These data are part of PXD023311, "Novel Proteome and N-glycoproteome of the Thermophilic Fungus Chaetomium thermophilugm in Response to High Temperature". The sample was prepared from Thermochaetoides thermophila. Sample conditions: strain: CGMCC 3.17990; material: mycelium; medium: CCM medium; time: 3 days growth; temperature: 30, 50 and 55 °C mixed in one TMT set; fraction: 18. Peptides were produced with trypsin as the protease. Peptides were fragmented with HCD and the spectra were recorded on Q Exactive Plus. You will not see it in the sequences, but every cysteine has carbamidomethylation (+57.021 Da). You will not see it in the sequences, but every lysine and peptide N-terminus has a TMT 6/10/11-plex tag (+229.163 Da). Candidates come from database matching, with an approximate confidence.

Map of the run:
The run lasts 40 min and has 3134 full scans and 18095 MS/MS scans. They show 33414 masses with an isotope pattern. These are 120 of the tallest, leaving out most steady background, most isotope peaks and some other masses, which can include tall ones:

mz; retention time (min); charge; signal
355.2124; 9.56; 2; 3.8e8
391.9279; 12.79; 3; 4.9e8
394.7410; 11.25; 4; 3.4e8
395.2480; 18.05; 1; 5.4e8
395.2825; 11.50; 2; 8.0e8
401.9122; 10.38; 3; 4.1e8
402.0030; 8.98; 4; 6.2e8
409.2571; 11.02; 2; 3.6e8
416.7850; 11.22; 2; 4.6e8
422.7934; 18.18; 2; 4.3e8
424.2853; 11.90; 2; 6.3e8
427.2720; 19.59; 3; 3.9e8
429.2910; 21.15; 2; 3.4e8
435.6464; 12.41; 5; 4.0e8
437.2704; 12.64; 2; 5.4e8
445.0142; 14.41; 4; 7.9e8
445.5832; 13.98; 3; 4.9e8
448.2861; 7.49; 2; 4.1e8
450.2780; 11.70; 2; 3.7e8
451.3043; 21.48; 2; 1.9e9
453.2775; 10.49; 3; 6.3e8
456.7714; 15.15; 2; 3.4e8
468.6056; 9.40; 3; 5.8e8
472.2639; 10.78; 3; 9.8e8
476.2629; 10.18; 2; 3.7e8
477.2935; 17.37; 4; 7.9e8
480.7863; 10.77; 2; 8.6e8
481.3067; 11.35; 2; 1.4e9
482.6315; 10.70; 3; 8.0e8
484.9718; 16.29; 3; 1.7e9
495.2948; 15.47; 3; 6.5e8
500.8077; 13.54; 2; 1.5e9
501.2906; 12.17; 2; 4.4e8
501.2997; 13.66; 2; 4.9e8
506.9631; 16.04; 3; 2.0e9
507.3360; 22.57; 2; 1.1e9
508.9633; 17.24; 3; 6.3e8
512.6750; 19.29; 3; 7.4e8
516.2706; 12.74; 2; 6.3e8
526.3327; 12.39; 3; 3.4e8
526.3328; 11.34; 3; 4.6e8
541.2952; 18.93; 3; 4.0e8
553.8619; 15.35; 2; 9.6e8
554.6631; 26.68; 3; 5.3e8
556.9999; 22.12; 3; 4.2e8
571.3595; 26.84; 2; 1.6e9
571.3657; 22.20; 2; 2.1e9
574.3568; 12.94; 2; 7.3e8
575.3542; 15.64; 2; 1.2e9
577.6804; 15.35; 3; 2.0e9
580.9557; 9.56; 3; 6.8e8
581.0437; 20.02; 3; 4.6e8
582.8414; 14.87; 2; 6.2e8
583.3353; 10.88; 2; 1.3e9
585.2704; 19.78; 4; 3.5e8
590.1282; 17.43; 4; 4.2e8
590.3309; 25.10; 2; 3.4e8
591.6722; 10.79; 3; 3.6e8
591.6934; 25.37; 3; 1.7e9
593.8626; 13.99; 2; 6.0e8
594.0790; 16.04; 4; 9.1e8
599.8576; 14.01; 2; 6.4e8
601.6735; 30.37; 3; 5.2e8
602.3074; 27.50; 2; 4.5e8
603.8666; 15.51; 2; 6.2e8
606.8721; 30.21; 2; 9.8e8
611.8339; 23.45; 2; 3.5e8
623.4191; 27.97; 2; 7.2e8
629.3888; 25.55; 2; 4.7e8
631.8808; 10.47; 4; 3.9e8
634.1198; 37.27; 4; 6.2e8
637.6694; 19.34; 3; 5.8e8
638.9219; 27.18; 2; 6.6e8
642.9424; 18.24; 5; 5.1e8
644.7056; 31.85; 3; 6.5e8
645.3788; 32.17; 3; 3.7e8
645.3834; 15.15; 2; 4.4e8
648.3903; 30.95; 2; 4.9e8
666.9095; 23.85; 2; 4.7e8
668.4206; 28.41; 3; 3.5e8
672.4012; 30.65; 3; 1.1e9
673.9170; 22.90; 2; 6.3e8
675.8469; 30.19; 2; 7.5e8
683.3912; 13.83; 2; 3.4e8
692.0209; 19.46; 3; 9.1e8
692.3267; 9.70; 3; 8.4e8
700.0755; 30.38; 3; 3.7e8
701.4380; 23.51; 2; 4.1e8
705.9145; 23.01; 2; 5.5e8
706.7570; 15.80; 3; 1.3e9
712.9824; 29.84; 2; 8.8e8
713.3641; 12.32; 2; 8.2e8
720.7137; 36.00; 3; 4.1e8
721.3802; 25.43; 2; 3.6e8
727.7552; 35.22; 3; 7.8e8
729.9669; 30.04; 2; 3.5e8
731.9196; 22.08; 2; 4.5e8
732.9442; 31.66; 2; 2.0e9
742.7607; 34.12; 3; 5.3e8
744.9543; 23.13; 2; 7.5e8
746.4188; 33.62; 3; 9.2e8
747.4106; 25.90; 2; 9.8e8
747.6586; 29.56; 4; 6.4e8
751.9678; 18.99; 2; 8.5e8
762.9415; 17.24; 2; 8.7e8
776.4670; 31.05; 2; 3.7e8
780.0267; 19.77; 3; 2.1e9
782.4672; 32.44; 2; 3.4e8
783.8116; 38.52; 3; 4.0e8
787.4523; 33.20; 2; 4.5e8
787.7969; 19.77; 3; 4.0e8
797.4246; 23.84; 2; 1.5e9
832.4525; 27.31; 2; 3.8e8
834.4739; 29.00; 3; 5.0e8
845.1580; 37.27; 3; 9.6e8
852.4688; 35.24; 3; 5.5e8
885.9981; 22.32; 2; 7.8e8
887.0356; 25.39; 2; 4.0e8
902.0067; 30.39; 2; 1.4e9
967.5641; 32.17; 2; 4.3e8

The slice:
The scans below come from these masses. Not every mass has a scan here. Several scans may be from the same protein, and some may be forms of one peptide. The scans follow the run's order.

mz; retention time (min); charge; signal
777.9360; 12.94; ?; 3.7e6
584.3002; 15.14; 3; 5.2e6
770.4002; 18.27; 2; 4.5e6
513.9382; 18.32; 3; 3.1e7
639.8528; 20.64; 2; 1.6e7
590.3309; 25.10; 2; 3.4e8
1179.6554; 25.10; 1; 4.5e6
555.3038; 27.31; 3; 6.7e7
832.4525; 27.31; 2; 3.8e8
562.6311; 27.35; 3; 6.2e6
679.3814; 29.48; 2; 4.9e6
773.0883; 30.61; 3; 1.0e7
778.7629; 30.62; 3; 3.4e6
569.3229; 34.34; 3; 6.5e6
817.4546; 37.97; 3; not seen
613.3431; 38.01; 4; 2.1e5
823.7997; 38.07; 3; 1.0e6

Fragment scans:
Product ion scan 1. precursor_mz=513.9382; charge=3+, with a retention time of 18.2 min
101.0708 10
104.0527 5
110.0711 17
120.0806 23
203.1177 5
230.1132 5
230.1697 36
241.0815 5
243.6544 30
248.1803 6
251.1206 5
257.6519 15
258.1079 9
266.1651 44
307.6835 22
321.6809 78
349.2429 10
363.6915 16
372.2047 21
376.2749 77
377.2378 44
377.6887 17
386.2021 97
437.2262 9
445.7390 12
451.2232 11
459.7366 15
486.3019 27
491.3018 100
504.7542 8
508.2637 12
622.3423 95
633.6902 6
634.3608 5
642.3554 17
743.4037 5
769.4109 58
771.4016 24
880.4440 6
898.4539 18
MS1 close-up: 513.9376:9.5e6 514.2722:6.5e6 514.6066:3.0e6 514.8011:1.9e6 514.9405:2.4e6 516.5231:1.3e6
Peak assignments: 376.2749 is y1+ | 491.3018 is y2+ | 622.3423 is y3+ | 769.4109 is y4+ | 898.4539 is y5+ | 377.2378 is b1+ | 257.6519 is b2++ | 642.3554 is b3+ | 321.6809 is b3++ | 771.4016 is b4+ | 386.2021 is b4++ | 459.7366 is b5++ | 880.4440 is y5-H2O+ | 504.7542 is y6-H2O++ | 377.6887 is b4-NH3++ | 451.2232 is b5-NH3++ | 349.2429 is a1+ | 486.3019 is a2+ | 743.4037 is a4+ | 508.2637 is prec-NH3+++ | 230.1132 is internal QE-CO | 258.1079 is internal QE | 101.0708 is Q immonium | 104.0527 is M immonium | 110.0711 is H immonium | 120.0806 is F immonium | 230.1697 is intact tag
Peptide: FHQEFMDK 99%
From: Glutamate pyruvate transaminase (CTHT_0044020, G0S8Z8, Chaetomium thermophilum)

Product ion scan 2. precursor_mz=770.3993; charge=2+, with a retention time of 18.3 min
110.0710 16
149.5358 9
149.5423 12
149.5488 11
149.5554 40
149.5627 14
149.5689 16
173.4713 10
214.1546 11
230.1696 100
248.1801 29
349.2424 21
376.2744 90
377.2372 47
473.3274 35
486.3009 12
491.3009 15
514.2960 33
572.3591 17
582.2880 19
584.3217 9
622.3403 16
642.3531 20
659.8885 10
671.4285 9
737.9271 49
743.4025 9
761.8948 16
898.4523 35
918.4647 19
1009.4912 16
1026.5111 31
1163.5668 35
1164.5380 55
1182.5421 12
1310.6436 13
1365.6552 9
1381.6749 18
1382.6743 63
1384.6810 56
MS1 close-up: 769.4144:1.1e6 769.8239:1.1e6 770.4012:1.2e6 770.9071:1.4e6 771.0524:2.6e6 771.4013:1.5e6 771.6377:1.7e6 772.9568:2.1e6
Same neutral mass as scan 1, at another charge and at about the same time. The peaks in common include scan 1's b1+, b3+, y1+, y2+, y3+ and y5+.
Peak assignments: 376.2744 is y1+ | 491.3009 is y2+ | 622.3403 is y3+ | 898.4523 is y5+ | 1026.5111 is y6+ | 1163.5668 is y7+ | 582.2880 is y7++ | 377.2372 is b1+ | 514.2960 is b2+ | 642.3531 is b3+ | 918.4647 is b5+ | 1164.5380 is b7+ | 1009.4912 is y6-NH3+ | 349.2424 is a1+ | 486.3009 is a2+ | 761.8948 is prec-NH3++ | 110.0710 is H immonium | 230.1696 is intact tag
Peptide: FHQEFMDK 90%
From: Glutamate pyruvate transaminase (CTHT_0044020, G0S8Z8, Chaetomium thermophilum)

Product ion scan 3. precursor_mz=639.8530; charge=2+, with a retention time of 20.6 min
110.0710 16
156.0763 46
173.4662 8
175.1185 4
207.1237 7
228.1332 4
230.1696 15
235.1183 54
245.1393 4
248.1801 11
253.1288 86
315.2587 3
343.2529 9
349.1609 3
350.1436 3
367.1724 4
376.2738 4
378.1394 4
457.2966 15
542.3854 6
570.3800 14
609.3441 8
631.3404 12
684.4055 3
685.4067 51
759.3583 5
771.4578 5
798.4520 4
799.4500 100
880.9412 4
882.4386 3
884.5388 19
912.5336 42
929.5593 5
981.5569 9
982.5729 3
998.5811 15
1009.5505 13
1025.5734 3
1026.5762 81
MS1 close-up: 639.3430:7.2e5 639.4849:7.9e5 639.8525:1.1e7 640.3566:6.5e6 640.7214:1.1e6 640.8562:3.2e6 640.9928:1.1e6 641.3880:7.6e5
Peak assignments: 156.0763 is y1+ | 253.1288 is y2+ | 367.1724 is y3+ | 343.2529 is b1+ | 457.2966 is b2+ | 570.3800 is b3+ | 685.4067 is b4+ | 799.4500 is b5+ | 912.5336 is b6+ | 1026.5762 is b7+ | 235.1183 is y2-H2O+ | 349.1609 is y3-H2O+ | 350.1436 is y3-NH3+ | 1009.5505 is b7-NH3+ | 315.2587 is a1+ | 542.3854 is a3+ | 771.4578 is a5+ | 884.5388 is a6+ | 998.5811 is a7+ | 631.3404 is prec-NH3++ | 228.1332 is internal NI | 110.0710 is H immonium | 230.1696 is intact tag
Peptide: LNIDNINPH 99%
From: Glutamate pyruvate transaminase (CTHT_0044020, G0S8Z8, Chaetomium thermophilum)

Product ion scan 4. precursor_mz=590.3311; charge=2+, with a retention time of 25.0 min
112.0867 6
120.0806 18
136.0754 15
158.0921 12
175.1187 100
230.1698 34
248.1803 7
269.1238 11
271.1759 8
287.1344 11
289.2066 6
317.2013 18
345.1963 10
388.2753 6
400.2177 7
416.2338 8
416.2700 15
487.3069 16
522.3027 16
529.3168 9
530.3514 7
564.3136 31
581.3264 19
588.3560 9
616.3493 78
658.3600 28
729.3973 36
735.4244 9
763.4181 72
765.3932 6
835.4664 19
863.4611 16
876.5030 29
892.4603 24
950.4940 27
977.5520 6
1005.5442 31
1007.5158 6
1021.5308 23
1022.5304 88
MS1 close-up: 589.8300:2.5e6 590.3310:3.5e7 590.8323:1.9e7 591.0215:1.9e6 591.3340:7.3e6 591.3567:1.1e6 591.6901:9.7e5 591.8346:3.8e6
Peak assignments: 175.1187 is y1+ | 564.3136 is y4+ | 863.4611 is y7+ | 317.2013 is b1+ | 416.2700 is b2+ | 487.3069 is b3+ | 616.3493 is b4+ | 763.4181 is b5+ | 876.5030 is b6+ | 1005.5442 is b7+ | 158.0921 is y1-NH3+ | 287.1344 is y2-NH3+ | 400.2177 is y3-NH3+ | 289.2066 is a1+ | 388.2753 is a2+ | 588.3560 is a4+ | 735.4244 is a5+ | 977.5520 is a7+ | 581.3264 is prec-H2O++ | 112.0867 is R-NH3 immonium | 120.0806 is F immonium | 230.1698 is intact tag
Peptide: SVAEFLER 90%
From: Glutamate pyruvate transaminase (CTHT_0044020, G0S8Z8, Chaetomium thermophilum)

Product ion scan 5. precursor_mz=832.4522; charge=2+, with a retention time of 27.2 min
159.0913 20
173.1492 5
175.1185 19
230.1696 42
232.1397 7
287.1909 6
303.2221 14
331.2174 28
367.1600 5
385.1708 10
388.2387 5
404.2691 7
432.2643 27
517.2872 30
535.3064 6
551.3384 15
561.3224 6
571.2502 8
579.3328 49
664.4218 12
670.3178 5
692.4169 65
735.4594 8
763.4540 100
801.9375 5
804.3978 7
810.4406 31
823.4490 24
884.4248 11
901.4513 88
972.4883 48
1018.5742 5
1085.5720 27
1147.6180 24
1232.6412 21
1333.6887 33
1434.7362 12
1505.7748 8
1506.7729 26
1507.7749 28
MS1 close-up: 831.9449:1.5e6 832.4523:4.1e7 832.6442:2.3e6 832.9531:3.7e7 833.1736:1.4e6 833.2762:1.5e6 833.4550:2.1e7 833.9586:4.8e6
Peak assignments: 175.1185 is y1+ | 232.1397 is y2+ | 517.2872 is y4+ | 804.3978 is y7+ | 901.4513 is y8+ | 972.4883 is y9+ | 1085.5720 is y10+ | 1232.6412 is y11+ | 331.2174 is b1+ | 432.2643 is b2+ | 579.3328 is b3+ | 692.4169 is b4+ | 763.4540 is b5+ | 1018.5742 is b8+ | 1147.6180 is b9+ | 1333.6887 is b10+ | 884.4248 is y8-NH3+ | 561.3224 is b3-H2O+ | 303.2221 is a1+ | 404.2691 is a2+ | 551.3384 is a3+ | 664.4218 is a4+ | 735.4594 is a5+ | 823.4490 is prec-H2O++ | 385.1708 is internal PGTE | 571.2502 is internal PGTEW | 670.3178 is internal PGTEWV | 159.0913 is W immonium | 230.1696 is intact tag
Peptide: TTFLAPGTEWVGR 99%
From: Glutamate pyruvate transaminase (CTHT_0044020, G0S8Z8, Chaetomium thermophilum)

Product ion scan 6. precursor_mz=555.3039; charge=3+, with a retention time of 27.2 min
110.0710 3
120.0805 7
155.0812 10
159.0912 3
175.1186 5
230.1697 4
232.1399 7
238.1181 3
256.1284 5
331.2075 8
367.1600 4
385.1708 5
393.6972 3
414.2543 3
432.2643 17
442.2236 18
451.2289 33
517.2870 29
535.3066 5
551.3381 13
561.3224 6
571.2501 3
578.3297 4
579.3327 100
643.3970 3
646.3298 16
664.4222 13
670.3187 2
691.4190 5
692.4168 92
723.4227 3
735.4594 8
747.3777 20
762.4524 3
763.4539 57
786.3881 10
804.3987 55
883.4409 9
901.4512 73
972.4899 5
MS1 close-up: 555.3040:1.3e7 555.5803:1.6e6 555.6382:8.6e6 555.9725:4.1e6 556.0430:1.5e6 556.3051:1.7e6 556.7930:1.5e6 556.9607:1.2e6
Same neutral mass as scan 5, at another charge and at about the same time. Recurring here: that scan's b4+, b5+, y1+, y2+, y4+, y7+, y8+ and y9+.
Peak assignments: 175.1186 is y1+ | 232.1399 is y2+ | 331.2075 is y3+ | 517.2870 is y4+ | 646.3298 is y5+ | 747.3777 is y6+ | 804.3987 is y7+ | 901.4512 is y8+ | 451.2289 is y8++ | 972.4899 is y9+ | 432.2643 is b2+ | 579.3327 is b3+ | 692.4168 is b4+ | 763.4539 is b5+ | 786.3881 is y7-H2O+ | 393.6972 is y7-H2O++ | 883.4409 is y8-H2O+ | 442.2236 is y8-H2O++ | 414.2543 is b2-H2O+ | 561.3224 is b3-H2O+ | 551.3381 is a3+ | 664.4222 is a4+ | 735.4594 is a5+ | 155.0812 is internal PG | 238.1181 is internal PGT-H2O | 256.1284 is internal PGT | 385.1708 is internal PGTE | 571.2501 is internal PGTEW | 670.3187 is internal PGTEWV | 120.0805 is F immonium | 159.0912 is W immonium | 230.1697 is intact tag
Peptide: TTFLAPGTEWVGR 99%
From: Glutamate pyruvate transaminase (CTHT_0044020, G0S8Z8, Chaetomium thermophilum)

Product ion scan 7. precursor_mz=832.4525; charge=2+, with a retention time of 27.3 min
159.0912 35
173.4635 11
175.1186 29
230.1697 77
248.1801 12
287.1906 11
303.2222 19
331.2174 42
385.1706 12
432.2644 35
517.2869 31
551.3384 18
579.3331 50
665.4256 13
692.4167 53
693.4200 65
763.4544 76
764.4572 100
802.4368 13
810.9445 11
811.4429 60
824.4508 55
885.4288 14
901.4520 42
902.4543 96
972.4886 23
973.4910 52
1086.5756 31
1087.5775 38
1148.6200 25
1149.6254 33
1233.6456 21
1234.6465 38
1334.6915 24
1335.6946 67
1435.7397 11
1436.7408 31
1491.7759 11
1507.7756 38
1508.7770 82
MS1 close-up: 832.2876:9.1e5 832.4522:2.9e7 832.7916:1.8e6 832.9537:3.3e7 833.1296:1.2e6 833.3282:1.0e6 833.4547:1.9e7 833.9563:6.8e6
The same neutral mass as scan 6, at another charge and at about the same time. Recurring here: that scan's b2+, b3+, b4+, b5+, y1+, y4+, y8+ and y9+.
Peak assignments: 175.1186 is y1+ | 517.2869 is y4+ | 901.4520 is y8+ | 972.4886 is y9+ | 331.2174 is b1+ | 432.2644 is b2+ | 579.3331 is b3+ | 692.4167 is b4+ | 763.4544 is b5+ | 303.2222 is a1+ | 551.3384 is a3+ | 385.1706 is internal PGTE | 159.0912 is W immonium | 230.1697 is intact tag
Peptide: TTFLAPGTEWVGR 99%
From: Glutamate pyruvate transaminase (CTHT_0044020, G0S8Z8, Chaetomium thermophilum)

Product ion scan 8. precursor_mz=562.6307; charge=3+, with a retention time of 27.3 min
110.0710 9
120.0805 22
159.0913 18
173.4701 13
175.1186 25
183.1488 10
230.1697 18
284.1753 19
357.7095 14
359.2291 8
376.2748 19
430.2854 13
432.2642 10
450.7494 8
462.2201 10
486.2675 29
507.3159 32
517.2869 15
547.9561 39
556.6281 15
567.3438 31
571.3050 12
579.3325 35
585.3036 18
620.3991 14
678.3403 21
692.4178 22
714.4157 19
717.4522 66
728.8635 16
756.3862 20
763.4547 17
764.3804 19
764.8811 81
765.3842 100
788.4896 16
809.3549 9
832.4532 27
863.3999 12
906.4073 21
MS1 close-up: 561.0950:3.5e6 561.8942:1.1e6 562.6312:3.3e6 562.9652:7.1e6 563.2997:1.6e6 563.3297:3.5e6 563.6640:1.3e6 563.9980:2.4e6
Relative to scan 7, the neutral mass is about 21.98 Da heavier. The peaks in common include that scan's b2+, b3+, b4+, b5+, y1+ and y4+.
Peak assignments: 175.1186 is y1+ | 517.2869 is y4+ | 462.2201 is y8++ | 678.3403 is y12++ | 432.2642 is b2+ | 579.3325 is b3+ | 692.4178 is b4+ | 763.4547 is b5+ | 809.3549 is y7-NH3+ | 906.4073 is y8-NH3+ | 556.6281 is prec-H2O+++ | 120.0805 is F immonium | 159.0913 is W immonium | 230.1697 is intact tag
Peptide: TTFLAPGTEWVGR and a sodium ion in place of a proton (+21.982 Da), position not fixed by the fragments 90%
From: Glutamate pyruvate transaminase (CTHT_0044020, G0S8Z8, Chaetomium thermophilum)

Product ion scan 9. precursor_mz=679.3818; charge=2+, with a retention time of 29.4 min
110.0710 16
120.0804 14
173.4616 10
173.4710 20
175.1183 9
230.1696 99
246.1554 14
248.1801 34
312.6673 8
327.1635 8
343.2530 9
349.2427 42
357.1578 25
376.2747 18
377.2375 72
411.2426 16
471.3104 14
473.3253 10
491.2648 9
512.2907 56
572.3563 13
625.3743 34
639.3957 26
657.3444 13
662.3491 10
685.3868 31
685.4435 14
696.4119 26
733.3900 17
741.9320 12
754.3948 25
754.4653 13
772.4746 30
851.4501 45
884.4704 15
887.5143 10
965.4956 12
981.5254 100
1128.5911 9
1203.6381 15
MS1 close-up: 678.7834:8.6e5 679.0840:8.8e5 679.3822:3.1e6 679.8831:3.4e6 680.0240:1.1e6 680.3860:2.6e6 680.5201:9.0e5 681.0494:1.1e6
Peak assignments: -
Peptide: unknown

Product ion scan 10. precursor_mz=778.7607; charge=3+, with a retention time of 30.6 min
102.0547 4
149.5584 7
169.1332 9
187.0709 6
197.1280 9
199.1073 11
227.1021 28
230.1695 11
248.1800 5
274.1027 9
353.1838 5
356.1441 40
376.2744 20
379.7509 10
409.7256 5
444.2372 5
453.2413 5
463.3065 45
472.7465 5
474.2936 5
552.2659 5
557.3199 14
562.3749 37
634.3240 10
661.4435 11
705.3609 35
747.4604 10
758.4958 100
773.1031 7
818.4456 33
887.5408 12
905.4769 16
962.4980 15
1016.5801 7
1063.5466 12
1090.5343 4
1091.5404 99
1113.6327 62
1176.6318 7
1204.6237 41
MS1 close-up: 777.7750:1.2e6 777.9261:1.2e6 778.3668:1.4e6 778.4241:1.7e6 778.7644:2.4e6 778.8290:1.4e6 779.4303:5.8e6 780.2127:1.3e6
Peak assignments: 376.2744 is y1+ | 463.3065 is y2+ | 562.3749 is y3+ | 661.4435 is y4+ | 758.4958 is y5+ | 379.7509 is y5++ | 887.5408 is y6+ | 1016.5801 is y7+ | 474.2936 is b2+ | 634.3240 is b3+ | 705.3609 is b4+ | 818.4456 is b5+ | 905.4769 is b6+ | 962.4980 is b7+ | 1091.5404 is b8+ | 1204.6237 is b9+ | 1063.5466 is a8+ | 1176.6318 is a9+ | 169.1332 is internal PV-CO | 187.0709 is internal GE | 197.1280 is internal PV | 199.1073 is internal EP-CO | 227.1021 is internal EP | 274.1027 is internal SGE | 356.1441 is internal EEP | 102.0547 is E immonium | 230.1695 is intact tag
Peptide: MLCALSGEIP[Oxidation]EEPVVSK with an M+1 precursor 90%
From: Pre-mRNA-processing factor 19 (CTHT_0072540, G0SFY0, Chaetomium thermophilum)

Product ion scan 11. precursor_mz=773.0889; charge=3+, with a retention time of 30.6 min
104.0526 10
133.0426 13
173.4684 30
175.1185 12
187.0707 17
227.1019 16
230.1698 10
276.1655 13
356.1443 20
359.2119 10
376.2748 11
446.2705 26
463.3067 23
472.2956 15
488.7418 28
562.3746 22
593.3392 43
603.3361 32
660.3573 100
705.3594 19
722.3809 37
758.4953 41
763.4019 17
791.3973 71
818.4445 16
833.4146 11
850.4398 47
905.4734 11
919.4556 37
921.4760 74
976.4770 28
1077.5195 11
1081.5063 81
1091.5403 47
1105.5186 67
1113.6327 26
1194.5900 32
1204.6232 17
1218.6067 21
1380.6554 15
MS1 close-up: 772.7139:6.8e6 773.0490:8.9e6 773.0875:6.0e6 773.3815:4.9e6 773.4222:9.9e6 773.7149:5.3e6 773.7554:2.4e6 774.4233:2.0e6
Peak assignments: 376.2748 is y1+ | 463.3067 is y2+ | 562.3746 is y3+ | 758.4953 is y5+ | 1113.6327 is y8+ | 705.3594 is b4+ | 818.4445 is b5+ | 905.4734 is b6+ | 1091.5403 is b8+ | 1204.6232 is b9+ | 356.1443 is internal PEE | 104.0526 is M immonium | 133.0426 is C(cam) immonium | 230.1698 is intact tag
Peptide: MLCALSGEIPEEPVVSK 99%
From: Pre-mRNA-processing factor 19 (CTHT_0072540, G0SFY0, Chaetomium thermophilum)

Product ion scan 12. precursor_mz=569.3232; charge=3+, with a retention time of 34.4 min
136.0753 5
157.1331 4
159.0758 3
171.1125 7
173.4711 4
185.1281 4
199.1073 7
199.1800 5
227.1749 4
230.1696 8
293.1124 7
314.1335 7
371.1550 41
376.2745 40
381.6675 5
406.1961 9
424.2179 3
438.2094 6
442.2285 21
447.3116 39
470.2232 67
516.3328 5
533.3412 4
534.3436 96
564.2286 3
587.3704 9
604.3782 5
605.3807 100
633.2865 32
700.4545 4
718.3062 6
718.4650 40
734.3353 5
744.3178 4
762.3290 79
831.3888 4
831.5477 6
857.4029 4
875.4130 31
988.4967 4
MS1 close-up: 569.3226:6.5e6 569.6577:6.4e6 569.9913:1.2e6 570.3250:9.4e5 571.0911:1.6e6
Peak assignments: -
Peptide: unknown

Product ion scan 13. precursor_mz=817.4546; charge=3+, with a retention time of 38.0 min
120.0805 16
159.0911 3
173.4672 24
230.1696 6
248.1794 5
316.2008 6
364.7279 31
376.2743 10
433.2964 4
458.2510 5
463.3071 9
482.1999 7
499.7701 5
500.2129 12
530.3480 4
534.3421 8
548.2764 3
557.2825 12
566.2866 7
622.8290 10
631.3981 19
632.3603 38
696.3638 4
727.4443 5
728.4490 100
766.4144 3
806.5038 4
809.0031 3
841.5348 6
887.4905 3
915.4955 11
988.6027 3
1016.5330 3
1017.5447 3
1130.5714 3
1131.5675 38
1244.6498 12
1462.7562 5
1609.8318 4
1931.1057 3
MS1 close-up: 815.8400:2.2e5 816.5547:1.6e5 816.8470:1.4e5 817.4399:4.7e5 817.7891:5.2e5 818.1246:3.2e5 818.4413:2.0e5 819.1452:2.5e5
Peak assignments: 376.2743 is y1+ | 463.3071 is y2+ | 534.3421 is y3+ | 631.3981 is y4+ | 316.2008 is y4++ | 728.4490 is y5+ | 364.7279 is y5++ | 841.5348 is y6+ | 988.6027 is y7+ | 632.3603 is b4+ | 915.4955 is b6+ | 1016.5330 is b7+ | 1131.5675 is b8+ | 1244.6498 is b9+ | 1462.7562 is b11+ | 1609.8318 is b12+ | 500.2129 is internal PWTD | 120.0805 is F immonium | 159.0911 is W immonium | 230.1696 is intact tag | 1017.5447 is b7+ isotope
Peptide: LMGTPWTDLFAFLPPASK 99%
From: B30.2/SPRY domain-containing protein (CTHT_0038150, G0S8A7, Chaetomium thermophilum)

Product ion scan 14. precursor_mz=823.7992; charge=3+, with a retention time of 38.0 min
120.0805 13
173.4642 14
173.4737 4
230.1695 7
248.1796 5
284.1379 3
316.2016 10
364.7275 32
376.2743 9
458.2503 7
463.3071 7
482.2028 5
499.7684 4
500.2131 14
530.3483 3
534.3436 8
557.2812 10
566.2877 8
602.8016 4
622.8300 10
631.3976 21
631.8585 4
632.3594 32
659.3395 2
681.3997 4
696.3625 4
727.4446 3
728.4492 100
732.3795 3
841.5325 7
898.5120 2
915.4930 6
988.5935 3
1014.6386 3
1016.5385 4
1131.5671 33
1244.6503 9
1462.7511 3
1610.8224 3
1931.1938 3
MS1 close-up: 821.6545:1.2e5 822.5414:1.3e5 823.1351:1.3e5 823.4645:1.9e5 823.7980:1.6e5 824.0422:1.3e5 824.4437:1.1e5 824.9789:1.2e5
Peak assignments: 376.2743 is y1+ | 463.3071 is y2+ | 534.3436 is y3+ | 631.3976 is y4+ | 316.2016 is y4++ | 632.3594 is b4+ | 915.4930 is b6+ | 1016.5385 is b7+ | 1131.5671 is b8+ | 1244.6503 is b9+ | 1462.7511 is b11+ | 500.2131 is internal PWTD | 120.0805 is F immonium | 230.1695 is intact tag
Peptide: LMGTPWTDLFAFLP[Oxidation]PASK with an M+3 precursor 90%
From: B30.2/SPRY domain-containing protein (CTHT_0038150, G0S8A7, Chaetomium thermophilum)

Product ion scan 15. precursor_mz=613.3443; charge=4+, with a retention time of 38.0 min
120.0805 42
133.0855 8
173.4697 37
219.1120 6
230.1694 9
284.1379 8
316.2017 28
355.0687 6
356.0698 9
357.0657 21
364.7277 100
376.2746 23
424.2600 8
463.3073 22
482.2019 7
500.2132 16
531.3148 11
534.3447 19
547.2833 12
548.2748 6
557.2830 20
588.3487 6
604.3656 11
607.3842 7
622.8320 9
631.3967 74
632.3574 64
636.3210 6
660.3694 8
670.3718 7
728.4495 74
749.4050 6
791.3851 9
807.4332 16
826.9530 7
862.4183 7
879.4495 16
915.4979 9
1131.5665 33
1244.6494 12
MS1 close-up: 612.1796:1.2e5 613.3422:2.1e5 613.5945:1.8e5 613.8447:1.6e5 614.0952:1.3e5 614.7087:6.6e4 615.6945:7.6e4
The same neutral mass as scan 13, in a different charge state and at about the same time. Shared peaks include that scan's b9+, y1+, y2+, y3+, y4+, y4++, y5+ and y5++.
Peak assignments: 376.2746 is y1+ | 463.3073 is y2+ | 534.3447 is y3+ | 631.3967 is y4+ | 316.2017 is y4++ | 728.4495 is y5+ | 364.7277 is y5++ | 531.3148 is b3+ | 632.3574 is b4+ | 915.4979 is b6+ | 1131.5665 is b8+ | 1244.6494 is b9+ | 604.3656 is a4+ | 219.1120 is internal FA | 284.1379 is internal PW | 500.2132 is internal PWTD | 120.0805 is F immonium | 230.1694 is intact tag
Peptide: LMGTPWTDLFAFLPPASK 99%
From: B30.2/SPRY domain-containing protein (CTHT_0038150, G0S8A7, Chaetomium thermophilum)

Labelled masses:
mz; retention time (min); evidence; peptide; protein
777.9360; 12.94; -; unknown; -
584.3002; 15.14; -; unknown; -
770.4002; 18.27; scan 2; FHQEFMDK; Glutamate pyruvate transaminase (G0S8Z8)
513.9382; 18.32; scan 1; FHQEFMDK; Glutamate pyruvate transaminase (G0S8Z8)
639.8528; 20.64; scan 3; LNIDNINPH; Glutamate pyruvate transaminase (G0S8Z8)
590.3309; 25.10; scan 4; SVAEFLER; Glutamate pyruvate transaminase (G0S8Z8)
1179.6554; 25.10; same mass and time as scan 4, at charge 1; SVAEFLER; Glutamate pyruvate transaminase (G0S8Z8)
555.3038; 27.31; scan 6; TTFLAPGTEWVGR; Glutamate pyruvate transaminase (G0S8Z8)
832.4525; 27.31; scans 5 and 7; TTFLAPGTEWVGR; Glutamate pyruvate transaminase (G0S8Z8)
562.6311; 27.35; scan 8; TTFLAPGTEWVGR with a sodium ion in place of a proton (+21.982 Da); the site is not settled; Glutamate pyruvate transaminase (G0S8Z8)
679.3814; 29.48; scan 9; unknown; -
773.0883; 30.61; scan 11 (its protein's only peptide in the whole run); MLCALSGEIPEEPVVSK; Pre-mRNA-processing factor 19 (G0SFY0) (rests on one peptide)
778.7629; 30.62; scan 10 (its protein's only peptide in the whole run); MLCALSGEIP[Oxidation]EEPVVSK with an M+1 precursor; Pre-mRNA-processing factor 19 (G0SFY0) (rests on one peptide)
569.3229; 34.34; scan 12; unknown; -
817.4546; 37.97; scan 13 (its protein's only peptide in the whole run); LMGTPWTDLFAFLPPASK; B30.2/SPRY domain-containing protein (G0S8A7) (rests on one peptide)
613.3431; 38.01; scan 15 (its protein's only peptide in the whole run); LMGTPWTDLFAFLPPASK; B30.2/SPRY domain-containing protein (G0S8A7) (rests on one peptide)
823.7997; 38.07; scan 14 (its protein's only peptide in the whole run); LMGTPWTDLFAFLP[Oxidation]PASK with an M+3 precursor; B30.2/SPRY domain-containing protein (G0S8A7) (rests on one peptide)

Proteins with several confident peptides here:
- Scans 1, 2, 3, 4, 5, 6, 7 and 8: 4 peptides of Glutamate pyruvate transaminase (CTHT_0044020, G0S8Z8, Chaetomium thermophilum). These scans cover residues 11-19, 131-138, 462-474 and 478-485 of its 488 residues.